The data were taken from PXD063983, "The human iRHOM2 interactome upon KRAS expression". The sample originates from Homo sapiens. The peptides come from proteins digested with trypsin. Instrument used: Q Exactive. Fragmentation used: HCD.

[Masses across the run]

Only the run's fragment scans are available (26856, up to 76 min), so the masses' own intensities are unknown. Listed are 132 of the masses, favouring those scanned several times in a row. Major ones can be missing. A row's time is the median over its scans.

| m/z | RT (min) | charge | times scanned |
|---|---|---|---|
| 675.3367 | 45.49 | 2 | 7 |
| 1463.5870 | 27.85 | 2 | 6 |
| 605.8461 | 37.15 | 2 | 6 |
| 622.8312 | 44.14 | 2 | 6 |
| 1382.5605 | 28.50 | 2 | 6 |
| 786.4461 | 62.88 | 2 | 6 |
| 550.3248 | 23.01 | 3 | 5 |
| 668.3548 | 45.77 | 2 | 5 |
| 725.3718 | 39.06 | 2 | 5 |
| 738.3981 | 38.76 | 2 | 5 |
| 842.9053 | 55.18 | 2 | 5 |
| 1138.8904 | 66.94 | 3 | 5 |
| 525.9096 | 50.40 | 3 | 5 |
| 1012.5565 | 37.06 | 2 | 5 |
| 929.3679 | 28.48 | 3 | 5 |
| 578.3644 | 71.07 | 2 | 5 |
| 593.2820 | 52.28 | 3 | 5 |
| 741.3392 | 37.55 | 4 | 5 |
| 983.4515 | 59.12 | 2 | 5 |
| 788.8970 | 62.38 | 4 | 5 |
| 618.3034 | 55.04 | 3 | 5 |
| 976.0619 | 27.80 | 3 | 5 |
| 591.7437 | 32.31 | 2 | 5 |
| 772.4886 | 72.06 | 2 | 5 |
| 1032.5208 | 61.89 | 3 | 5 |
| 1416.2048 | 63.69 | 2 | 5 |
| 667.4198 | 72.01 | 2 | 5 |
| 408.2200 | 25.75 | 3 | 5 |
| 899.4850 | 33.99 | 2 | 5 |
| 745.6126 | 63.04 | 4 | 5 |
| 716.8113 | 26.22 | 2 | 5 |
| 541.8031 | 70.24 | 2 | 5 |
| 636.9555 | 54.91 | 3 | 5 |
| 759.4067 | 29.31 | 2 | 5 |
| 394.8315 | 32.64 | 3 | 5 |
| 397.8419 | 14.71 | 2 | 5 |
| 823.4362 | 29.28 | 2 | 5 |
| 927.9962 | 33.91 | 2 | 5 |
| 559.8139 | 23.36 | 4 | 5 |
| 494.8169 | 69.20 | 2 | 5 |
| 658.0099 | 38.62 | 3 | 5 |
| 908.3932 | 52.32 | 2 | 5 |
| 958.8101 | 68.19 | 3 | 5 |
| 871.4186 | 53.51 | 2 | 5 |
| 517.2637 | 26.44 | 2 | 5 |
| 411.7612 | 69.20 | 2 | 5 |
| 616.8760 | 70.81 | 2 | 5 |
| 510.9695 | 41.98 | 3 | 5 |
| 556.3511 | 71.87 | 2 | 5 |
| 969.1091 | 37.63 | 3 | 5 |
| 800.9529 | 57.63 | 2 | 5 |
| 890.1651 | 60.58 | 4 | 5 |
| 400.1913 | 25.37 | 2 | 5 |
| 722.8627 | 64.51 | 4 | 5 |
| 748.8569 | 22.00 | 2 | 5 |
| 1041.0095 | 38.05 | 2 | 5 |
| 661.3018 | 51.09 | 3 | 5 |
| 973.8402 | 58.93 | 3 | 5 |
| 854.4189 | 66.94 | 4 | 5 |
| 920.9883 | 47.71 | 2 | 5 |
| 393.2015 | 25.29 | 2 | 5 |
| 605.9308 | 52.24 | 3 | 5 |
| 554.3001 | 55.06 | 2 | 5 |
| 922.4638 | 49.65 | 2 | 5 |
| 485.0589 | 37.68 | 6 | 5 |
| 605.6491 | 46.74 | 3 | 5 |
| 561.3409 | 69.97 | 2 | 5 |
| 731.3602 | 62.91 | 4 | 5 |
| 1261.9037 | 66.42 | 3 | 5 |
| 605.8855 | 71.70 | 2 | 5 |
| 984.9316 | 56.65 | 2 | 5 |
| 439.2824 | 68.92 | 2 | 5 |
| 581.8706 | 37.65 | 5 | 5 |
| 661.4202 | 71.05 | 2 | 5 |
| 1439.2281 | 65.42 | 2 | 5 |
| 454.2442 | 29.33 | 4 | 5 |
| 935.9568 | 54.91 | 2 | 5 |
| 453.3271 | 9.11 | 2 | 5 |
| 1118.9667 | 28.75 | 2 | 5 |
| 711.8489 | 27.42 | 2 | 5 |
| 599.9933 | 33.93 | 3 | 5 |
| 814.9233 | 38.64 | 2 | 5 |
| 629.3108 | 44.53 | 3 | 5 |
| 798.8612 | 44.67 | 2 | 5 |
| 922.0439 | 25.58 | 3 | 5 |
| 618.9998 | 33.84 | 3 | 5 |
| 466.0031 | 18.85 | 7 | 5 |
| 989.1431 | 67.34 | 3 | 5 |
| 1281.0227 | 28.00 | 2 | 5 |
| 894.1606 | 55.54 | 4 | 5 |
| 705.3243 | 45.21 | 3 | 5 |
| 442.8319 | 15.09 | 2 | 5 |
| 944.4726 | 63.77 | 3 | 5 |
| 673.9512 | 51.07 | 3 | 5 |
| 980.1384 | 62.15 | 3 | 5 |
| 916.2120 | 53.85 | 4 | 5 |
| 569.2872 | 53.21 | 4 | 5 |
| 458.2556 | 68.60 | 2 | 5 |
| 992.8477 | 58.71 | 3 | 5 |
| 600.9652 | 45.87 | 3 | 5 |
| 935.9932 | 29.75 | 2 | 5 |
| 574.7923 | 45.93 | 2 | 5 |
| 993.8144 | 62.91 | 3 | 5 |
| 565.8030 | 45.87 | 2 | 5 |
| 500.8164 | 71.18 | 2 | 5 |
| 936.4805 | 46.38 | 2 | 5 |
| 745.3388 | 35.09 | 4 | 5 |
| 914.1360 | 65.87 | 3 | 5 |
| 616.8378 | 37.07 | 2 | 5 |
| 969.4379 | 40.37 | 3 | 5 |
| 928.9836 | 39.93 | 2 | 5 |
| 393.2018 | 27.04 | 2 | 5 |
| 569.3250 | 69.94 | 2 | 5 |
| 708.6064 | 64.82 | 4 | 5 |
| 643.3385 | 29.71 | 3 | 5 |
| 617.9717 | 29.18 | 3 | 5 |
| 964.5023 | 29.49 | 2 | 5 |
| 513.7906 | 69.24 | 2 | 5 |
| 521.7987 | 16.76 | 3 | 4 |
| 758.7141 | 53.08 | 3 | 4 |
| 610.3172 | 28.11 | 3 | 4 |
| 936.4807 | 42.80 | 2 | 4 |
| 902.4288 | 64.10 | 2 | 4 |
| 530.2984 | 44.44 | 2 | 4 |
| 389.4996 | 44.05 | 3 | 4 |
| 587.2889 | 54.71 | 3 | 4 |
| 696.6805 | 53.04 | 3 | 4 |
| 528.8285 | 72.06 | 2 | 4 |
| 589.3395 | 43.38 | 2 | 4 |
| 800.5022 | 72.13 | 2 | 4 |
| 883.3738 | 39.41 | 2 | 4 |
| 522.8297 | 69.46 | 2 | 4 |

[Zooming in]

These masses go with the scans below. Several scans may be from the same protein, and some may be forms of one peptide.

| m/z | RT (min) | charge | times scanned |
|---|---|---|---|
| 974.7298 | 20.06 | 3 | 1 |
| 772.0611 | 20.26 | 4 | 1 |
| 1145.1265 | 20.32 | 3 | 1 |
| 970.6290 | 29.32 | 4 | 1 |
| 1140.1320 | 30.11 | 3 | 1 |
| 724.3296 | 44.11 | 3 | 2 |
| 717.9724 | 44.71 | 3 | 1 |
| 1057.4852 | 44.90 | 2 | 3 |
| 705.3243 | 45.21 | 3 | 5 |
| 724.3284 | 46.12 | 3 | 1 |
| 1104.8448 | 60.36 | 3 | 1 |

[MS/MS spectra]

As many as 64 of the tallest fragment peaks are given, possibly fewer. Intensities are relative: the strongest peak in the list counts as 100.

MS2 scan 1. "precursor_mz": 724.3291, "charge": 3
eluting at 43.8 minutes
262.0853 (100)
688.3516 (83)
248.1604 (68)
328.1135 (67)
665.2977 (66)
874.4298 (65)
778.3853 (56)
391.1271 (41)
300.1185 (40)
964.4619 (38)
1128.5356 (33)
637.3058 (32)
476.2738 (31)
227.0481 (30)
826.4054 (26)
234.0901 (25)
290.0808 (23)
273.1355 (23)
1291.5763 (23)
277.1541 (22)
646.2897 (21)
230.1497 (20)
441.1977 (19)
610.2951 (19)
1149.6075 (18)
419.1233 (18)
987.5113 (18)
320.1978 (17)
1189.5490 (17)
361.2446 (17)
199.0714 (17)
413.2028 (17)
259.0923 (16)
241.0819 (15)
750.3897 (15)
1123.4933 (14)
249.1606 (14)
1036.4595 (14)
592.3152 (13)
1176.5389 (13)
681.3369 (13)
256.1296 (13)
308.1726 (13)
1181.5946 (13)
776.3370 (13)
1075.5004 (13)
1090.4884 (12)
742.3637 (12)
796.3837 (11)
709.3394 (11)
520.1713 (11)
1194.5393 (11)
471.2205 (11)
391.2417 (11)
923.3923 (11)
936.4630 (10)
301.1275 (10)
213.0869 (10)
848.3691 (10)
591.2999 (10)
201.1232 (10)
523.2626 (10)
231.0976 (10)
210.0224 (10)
Possible sequences:
#1 TC(+57.02)EEPASSGAH(+57.02)IWPDDITK (90%)
What each peak is: y2-H2O 230.1497; a2 234.0901; y2 248.1604; int PAS 256.1296; b2 262.0853; int PDD 328.1135; y3 361.2446; b3 391.1271; int C(+57.02)EE 419.1233; int PDDI 441.1977; int PASSGA 471.2205; y4 476.2738; b4 520.1713; y5 591.2999; y17^3+ 637.3058; y6 688.3516; y13^2+ 742.3637; y15^2+ 826.4054; y7 874.4298; y8 987.5113; y9 1181.5946

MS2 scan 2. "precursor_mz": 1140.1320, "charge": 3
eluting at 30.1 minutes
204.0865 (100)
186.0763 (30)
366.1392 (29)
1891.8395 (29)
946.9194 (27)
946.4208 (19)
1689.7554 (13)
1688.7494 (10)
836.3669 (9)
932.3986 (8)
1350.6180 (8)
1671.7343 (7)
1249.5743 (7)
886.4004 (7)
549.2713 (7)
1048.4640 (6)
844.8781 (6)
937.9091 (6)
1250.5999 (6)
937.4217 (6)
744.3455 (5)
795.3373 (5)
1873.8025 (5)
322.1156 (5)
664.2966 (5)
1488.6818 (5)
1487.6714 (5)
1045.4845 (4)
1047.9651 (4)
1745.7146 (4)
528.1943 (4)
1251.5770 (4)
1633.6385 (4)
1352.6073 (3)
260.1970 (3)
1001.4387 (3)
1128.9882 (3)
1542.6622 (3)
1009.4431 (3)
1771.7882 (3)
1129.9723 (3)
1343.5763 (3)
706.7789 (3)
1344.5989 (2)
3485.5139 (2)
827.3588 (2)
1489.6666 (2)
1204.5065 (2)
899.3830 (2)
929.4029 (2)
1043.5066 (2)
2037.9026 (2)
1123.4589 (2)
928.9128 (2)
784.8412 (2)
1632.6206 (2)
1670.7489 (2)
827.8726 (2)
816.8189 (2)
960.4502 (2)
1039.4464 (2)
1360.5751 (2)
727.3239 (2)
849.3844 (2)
Possible sequences:
#1 SN(+1727.61)HTGFLHMDC(+57.02)EIK with an M+2 precursor (90%)
What each peak is: HexNAc-H2O oxonium 186.0763; HexNAc oxonium 204.0865; y2 260.1970; b3-NH3 322.1156; HexHexNAc oxonium 366.1392; Hex2HexNAc oxonium 528.1943; y4 549.2713; y5 664.2966; b12-NH3^2+ 706.7789; y12^2+ 744.3455; y6 795.3373; Y0^2+ 844.8781; y7 932.3986; Y1^2+ 946.4208; Y1^2+ isotope 946.9194; y8 1045.4845; Y2^2+ 1047.9651; Y2^2+ isotope 1048.4640; b10-NH3 1123.4589; Y3^2+ 1128.9882; y10 1249.5743; y11 1350.6180; y12 1487.6714; y12 isotope 1488.6818; b13 1542.6622; Y0 1688.7494; Y0 isotope 1689.7554; Y1 1891.8395; Y1+Fuc 2037.9026

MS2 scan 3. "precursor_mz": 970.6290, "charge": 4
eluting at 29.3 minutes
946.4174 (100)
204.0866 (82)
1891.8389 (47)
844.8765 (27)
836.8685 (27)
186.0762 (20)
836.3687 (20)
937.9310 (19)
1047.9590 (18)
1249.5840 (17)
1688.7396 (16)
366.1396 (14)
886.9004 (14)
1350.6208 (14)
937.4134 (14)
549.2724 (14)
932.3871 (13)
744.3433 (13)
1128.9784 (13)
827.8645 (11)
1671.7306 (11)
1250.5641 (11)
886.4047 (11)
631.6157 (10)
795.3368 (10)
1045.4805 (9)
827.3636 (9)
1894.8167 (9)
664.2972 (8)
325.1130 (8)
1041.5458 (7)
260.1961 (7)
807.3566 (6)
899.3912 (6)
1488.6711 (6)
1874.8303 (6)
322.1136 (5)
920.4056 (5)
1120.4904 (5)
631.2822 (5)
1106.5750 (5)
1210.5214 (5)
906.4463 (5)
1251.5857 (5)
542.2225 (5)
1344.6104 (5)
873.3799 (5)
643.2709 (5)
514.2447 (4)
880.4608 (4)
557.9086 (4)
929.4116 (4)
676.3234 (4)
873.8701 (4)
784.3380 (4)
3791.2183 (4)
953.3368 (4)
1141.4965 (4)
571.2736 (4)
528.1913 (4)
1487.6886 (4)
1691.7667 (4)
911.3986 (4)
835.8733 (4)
Possible sequences:
#1 SN(+2188.74)HTGFLHMDC(+57.02)EIK with an M+2 precursor (90%)
What each peak is: HexNAc-H2O oxonium 186.0762; HexNAc oxonium 204.0866; y2 260.1961; b3-NH3 322.1136; HexHexNAc oxonium 366.1396; y8-H2O^2+ 514.2447; Hex2HexNAc oxonium 528.1913; y4 549.2724; Y1^3+ 631.2822; Y1^3+ isotope 631.6157; y5 664.2972; y12^2+ 744.3433; y6 795.3368; Y0^2+ 844.8765; y7 932.3871; Y1^2+ 946.4174; y8 1045.4805; Y2^2+ 1047.9590; Y3^2+ 1128.9784; y10 1249.5840; y11 1350.6208; y12 1487.6886; Y0 1688.7396; Y1 1891.8389

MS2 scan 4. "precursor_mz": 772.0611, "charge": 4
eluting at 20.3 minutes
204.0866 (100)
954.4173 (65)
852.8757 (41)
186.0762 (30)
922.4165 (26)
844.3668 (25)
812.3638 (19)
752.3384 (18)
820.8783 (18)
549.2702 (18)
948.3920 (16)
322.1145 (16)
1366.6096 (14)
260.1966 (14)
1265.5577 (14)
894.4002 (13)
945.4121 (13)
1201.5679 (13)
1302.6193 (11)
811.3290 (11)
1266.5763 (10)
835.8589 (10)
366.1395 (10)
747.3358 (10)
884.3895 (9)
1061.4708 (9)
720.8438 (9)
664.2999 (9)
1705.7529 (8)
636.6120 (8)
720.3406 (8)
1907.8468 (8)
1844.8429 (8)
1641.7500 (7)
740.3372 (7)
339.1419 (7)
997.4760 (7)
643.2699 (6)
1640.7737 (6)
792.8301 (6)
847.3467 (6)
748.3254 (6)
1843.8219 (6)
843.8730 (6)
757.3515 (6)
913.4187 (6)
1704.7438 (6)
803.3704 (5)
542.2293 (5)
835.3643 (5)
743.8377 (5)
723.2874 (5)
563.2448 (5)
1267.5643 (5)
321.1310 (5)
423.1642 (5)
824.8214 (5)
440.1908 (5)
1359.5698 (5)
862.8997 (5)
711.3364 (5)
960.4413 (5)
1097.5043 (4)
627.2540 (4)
Possible sequences:
#1 SN(+1378.48)HTGFLHM(+15.99)DC(+57.02)EIK with an M+2 precursor (90%)
What each peak is: HexNAc-H2O oxonium 186.0762; HexNAc oxonium 204.0866; y2 260.1966; b3-H2O 321.1310; b3-NH3 322.1145; b3 339.1419; HexHexNAc oxonium 366.1395; b4-NH3 423.1642; b4 440.1908; y4 549.2702; b6-NH3 627.2540; Y1^3+ 636.6120; y5 664.2999; y12-CH4SO^2+ 720.3406; y12-CH4SO^2+ isotope 720.8438; b12^2+ 723.2874; b7-NH3 740.3372; y12-NH3^2+ 743.8377; y6-CH4SO 747.3358; y12^2+ 752.3384; b7 757.3515; y6 811.3290; Y0^2+ 852.8757; y7-CH4SO 884.3895; y7 948.3920; Y1^2+ 954.4173; y8-CH4SO 997.4760; y8 1061.4708; y10-CH4SO 1201.5679; y10 1265.5577; y11-CH4SO 1302.6193; y11 1366.6096; Y0 1704.7438; Y0 isotope 1705.7529; Y1 1907.8468

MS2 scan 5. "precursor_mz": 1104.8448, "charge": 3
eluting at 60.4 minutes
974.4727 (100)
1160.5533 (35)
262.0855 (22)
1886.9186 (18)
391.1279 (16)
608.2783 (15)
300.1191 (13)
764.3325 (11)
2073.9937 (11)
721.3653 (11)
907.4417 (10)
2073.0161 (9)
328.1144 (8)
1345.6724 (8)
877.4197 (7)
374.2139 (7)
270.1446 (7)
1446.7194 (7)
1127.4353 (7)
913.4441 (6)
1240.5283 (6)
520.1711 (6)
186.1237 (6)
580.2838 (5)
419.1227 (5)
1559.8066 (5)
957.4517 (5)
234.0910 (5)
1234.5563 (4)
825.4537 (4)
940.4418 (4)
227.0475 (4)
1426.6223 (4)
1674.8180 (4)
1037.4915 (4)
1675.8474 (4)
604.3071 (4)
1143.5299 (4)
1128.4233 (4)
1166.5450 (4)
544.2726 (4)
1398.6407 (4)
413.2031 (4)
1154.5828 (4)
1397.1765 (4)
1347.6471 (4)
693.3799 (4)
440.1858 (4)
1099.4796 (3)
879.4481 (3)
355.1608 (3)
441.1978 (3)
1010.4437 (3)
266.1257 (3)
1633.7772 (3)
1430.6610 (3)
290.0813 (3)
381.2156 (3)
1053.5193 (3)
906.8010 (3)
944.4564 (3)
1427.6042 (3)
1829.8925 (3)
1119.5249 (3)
Against scan 1, the neutral mass is about 1141.55 Da heavier. Shared peaks include that scan's b2, b3 and b4. Moved by the same mass, divided by the ion's charge: that scan's y15^2+ to 1397.1765 (y24^2+ here).
Possible sequences:
#1 TC(+57.02)EEPASSGAHIWPDDITK(+57.02)WPIC(+57.02)TEQAR (90%)
What each peak is: a2 234.0910; b2 262.0855; int GAH 266.1257; int C(+57.02)E 290.0813; int PDD 328.1144; y3 374.2139; b3 391.1279; int C(+57.02)EE 419.1227; int PDDI 441.1978; b4 520.1711; y5 604.3071; y6 764.3325; y7 877.4197; y8-NH3 957.4517; y8 974.4727; b11 1127.4353; y9-NH3 1143.5299; y9 1160.5533; b12 1240.5283; y10 1345.6724; y24^2+ 1397.1765; b13 1426.6223; y11 1446.7194; y12 1559.8066; y13 1674.8180; y15 1886.9186; y16 2073.0161

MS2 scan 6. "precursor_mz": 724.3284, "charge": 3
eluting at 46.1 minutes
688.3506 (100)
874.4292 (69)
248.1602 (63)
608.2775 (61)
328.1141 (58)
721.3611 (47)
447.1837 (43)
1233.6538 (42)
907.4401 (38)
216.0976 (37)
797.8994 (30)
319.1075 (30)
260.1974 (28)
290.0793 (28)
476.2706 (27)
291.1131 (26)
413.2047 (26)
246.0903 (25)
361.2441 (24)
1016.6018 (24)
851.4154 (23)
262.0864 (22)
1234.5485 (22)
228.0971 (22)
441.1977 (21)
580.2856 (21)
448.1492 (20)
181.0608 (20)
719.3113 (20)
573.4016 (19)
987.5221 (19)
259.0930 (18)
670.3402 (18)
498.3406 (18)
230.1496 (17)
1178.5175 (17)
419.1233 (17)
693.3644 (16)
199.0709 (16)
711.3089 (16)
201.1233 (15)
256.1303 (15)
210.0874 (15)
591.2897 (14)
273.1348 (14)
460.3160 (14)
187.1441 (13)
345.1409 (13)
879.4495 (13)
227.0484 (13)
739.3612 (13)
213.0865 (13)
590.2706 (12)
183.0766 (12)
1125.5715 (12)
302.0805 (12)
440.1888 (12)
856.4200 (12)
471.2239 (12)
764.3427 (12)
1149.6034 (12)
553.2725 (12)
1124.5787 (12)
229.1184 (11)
Same precursor as scan 1, but 2 min later. A modification may sit on another residue here, which would move the fragments between the two sites. Recurring here: that scan's y2, y3, y4, y6, y7 and y8.
Possible sequences:
#1 (+57.02)-TC(+57.02)EEPASSGAHIWPDDITK (70%)
What each peak is: int SGA 216.0976; y2-H2O 230.1496; y2 248.1602; int PAS 256.1303; a2 291.1131; b2 319.1075; int PDD 328.1141; y3 361.2441; int C(+57.02)EE 419.1233; int PDDI 441.1977; b3 448.1492; y4 476.2706; y12^2+ 670.3402; y6 688.3506; y15^2+ 797.8994; y7-H2O 856.4200; y7 874.4292; y8 987.5221; y9 1124.5787

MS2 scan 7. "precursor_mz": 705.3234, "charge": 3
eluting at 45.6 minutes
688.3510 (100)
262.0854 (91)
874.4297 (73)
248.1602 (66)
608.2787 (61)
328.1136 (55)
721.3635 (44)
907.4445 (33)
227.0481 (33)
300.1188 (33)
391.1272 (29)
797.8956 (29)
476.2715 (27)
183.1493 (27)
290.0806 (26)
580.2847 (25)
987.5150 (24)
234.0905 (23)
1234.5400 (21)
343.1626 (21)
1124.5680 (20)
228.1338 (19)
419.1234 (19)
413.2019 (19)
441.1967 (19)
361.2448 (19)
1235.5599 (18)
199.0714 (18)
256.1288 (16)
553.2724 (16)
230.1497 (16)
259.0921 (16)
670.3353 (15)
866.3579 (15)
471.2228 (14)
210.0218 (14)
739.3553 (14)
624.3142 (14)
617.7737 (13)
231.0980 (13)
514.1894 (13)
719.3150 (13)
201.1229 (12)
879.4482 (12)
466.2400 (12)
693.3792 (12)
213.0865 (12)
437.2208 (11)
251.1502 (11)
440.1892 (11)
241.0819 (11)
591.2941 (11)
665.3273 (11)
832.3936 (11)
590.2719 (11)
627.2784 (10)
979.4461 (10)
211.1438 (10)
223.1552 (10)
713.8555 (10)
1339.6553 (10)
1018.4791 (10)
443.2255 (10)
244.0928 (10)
Against scan 1, the neutral mass is about 57.02 Da lighter. The peaks in common include that scan's b3, y2, y3, y4, y5, y6, y7 and y8. Moved by the same mass, divided by the ion's charge: that scan's y9 to 1124.5680, y13^2+ to 713.8555, y15^2+ to 797.8956.
Possible sequences:
#1 TC(+57.02)EEPASSGAHIWPDDITK (99%)
What each peak is: y2-H2O 230.1497; a2 234.0905; y2 248.1602; int PAS 256.1288; b2 262.0854; int PDD 328.1136; int PASS 343.1626; y3 361.2448; b3 391.1272; int C(+57.02)EE 419.1234; int PDDI 441.1967; int PASSGA 471.2228; y4 476.2715; int WPDD 514.1894; y5 591.2941; y12^2+ 670.3353; y6 688.3510; y13^2+ 713.8555; y15^2+ 797.8956; y7 874.4297; y8 987.5150; y9 1124.5680; y12 1339.6553

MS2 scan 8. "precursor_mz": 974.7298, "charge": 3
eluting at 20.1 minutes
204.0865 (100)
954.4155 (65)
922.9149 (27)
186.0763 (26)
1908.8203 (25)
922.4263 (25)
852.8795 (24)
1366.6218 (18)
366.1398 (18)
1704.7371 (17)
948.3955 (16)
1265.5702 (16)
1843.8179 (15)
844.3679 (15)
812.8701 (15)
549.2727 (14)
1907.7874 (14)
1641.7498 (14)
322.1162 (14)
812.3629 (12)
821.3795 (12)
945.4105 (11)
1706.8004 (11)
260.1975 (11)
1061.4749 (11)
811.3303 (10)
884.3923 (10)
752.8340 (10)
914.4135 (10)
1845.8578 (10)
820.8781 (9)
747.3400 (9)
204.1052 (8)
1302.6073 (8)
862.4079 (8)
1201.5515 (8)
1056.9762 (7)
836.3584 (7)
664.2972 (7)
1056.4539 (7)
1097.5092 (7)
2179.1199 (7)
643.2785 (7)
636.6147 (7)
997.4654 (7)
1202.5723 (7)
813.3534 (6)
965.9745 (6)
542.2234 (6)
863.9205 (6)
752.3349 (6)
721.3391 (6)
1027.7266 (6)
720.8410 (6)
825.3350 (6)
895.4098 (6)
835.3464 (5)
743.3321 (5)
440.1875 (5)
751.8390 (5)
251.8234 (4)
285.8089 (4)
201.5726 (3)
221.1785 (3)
Possible sequences:
#1 SN(+1216.42)HTGFLHM(+15.99)DC(+57.02)EIK with an M+1 precursor (90%)
What each peak is: HexNAc-H2O oxonium 186.0763; HexNAc oxonium 204.0865; y2 260.1975; b3-NH3 322.1162; HexHexNAc oxonium 366.1398; b4 440.1875; y4 549.2727; Y1^3+ 636.6147; y5 664.2972; y12-H2O^2+ 743.3321; y6-CH4SO 747.3400; y12^2+ 752.3349; y12^2+ isotope 752.8340; y6 811.3303; Y0^2+ 852.8795; y7-CH4SO 884.3923; y7 948.3955; Y1^2+ 954.4155; y8 1061.4749; y10 1265.5702; y11 1366.6218; Y0 1704.7371

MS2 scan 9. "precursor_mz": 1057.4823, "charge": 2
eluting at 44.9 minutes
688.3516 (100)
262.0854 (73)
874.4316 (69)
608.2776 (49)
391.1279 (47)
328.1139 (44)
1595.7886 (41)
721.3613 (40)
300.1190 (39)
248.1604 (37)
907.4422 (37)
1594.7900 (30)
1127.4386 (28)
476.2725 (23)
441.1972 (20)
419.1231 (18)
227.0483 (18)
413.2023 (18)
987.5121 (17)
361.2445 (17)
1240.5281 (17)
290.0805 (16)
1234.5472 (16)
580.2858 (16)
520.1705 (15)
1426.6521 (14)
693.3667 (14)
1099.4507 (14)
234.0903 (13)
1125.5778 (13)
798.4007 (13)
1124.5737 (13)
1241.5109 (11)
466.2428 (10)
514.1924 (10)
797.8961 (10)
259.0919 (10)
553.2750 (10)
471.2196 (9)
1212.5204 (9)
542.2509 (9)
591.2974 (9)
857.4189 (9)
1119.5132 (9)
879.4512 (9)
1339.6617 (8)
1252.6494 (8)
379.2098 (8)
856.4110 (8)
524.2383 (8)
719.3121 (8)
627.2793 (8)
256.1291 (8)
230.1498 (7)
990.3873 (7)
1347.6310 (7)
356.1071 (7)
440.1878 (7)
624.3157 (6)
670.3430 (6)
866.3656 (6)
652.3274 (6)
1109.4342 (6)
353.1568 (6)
The same neutral mass as scan 7, in a different charge state. Shared peaks include that scan's y5, y6, y7, y8, y9, y12, y12^2+ and y15^2+.
Possible sequences:
#1 TC(+57.02)EEPASSGAHIWPDDITK (99%)
What each peak is: y2-H2O 230.1498; a2 234.0903; y2 248.1604; int PAS 256.1291; int EE 259.0919; b2 262.0854; int C(+57.02)E 290.0805; int PDD 328.1139; int SGAH 353.1568; y3 361.2445; int GAHI 379.2098; b3 391.1279; int C(+57.02)EE 419.1231; int PDDI 441.1972; int PASSGA 471.2196; y4 476.2725; int WPDD 514.1924; b4 520.1705; y5 591.2974; y12^2+ 670.3430; y6 688.3516; y15^2+ 797.8961; y15^2+ isotope 798.4007; y7-H2O 856.4110; y7 874.4316; y8 987.5121; b10 990.3873; a11 1099.4507; b11-H2O 1109.4342; y9 1124.5737; y9 isotope 1125.5778; b11 1127.4386; b12 1240.5281; y12 1339.6617; y15 1594.7900; y15 isotope 1595.7886

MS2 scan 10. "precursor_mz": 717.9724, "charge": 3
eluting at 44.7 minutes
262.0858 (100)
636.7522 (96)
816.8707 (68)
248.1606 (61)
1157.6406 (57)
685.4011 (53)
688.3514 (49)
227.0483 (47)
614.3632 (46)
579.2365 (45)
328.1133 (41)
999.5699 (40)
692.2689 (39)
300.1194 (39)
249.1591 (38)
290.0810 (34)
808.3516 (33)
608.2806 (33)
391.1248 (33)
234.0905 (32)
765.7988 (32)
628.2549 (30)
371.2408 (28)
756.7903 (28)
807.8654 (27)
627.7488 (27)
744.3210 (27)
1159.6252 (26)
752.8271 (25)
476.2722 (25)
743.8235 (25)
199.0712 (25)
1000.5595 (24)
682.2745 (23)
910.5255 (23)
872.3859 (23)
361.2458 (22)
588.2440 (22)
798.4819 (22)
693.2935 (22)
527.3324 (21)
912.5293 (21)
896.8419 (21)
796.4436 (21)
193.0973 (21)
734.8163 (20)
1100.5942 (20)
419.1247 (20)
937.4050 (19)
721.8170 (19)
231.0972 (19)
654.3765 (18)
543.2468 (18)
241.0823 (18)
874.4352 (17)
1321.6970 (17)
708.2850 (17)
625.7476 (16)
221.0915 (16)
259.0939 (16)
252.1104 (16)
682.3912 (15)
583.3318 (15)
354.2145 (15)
Possible sequences: no confident match

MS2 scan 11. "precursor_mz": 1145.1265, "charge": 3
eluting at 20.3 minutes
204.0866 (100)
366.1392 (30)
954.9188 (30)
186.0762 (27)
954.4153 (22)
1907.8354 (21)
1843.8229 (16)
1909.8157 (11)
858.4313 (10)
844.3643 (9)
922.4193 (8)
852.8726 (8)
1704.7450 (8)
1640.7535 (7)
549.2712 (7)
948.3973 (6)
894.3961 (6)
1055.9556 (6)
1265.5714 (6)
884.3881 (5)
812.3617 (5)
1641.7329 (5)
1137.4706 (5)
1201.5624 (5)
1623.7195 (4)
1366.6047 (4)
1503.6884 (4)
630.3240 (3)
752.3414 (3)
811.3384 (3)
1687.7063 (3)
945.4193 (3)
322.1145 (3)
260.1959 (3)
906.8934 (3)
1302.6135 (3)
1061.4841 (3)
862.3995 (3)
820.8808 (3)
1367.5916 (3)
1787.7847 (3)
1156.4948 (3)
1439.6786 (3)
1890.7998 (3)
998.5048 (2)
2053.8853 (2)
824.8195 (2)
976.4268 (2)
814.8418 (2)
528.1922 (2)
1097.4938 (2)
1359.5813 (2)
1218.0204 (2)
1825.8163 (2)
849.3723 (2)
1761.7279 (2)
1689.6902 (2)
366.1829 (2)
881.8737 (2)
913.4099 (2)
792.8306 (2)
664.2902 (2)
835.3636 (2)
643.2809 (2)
Possible sequences:
#1 SN(+1727.61)HTGFLHM(+15.99)DC(+57.02)EIK with an M+1 precursor (90%)
What each peak is: HexNAc-H2O oxonium 186.0762; HexNAc oxonium 204.0866; y2 260.1959; b3-NH3 322.1145; HexHexNAc oxonium 366.1392; Hex2HexNAc oxonium 528.1922; y4 549.2712; y5 664.2902; y12^2+ 752.3414; y6 811.3384; Y0^2+ 852.8726; y7 948.3973; Y1^2+ 954.4153; Y1^2+ isotope 954.9188; Y2^2+ 1055.9556; y8 1061.4841; b10 1156.4948; Y4^2+ 1218.0204; y10 1265.5714; y11-CH4SO 1302.6135; y11 1366.6047; y12-CH4SO 1439.6786; y12 1503.6884; Y0 1704.7450; Y1 1907.8354; Y1+Fuc 2053.8853

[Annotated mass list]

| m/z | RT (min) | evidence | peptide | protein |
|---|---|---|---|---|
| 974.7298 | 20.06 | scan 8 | SN(+1216.42)HTGFLHM(+15.99)DC(+57.02)EIK with an M+1 precursor | RHBDF2 |
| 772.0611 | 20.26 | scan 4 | SN(+1378.48)HTGFLHM(+15.99)DC(+57.02)EIK with an M+2 precursor | RHBDF2 |
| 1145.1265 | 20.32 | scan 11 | SN(+1727.61)HTGFLHM(+15.99)DC(+57.02)EIK with an M+1 precursor | RHBDF2 |
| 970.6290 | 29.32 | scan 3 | SN(+2188.74)HTGFLHMDC(+57.02)EIK with an M+2 precursor | RHBDF2 |
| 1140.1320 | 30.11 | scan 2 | SN(+1727.61)HTGFLHMDC(+57.02)EIK with an M+2 precursor | RHBDF2 |
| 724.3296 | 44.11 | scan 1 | TC(+57.02)EEPASSGAH(+57.02)IWPDDITK | RHBDF2 |
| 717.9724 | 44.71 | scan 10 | not assigned | - |
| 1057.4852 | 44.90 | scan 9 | TC(+57.02)EEPASSGAHIWPDDITK | RHBDF2 |
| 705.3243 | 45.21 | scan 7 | TC(+57.02)EEPASSGAHIWPDDITK | RHBDF2 |
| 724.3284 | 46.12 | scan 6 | (+57.02)-TC(+57.02)EEPASSGAHIWPDDITK (uncertain) | RHBDF2, if the peptide is right |
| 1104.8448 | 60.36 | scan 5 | TC(+57.02)EEPASSGAHIWPDDITK(+57.02)WPIC(+57.02)TEQAR | RHBDF2 |

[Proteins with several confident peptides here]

- Scans 1, 2, 3, 4, 5, 7, 8, 9 and 11: 3 peptides of Inactive rhomboid protein 2 (RHBDF2, Q6PJF5). These scans cover residues 555-596 of its 856 residues. Scan 6 may belong here too.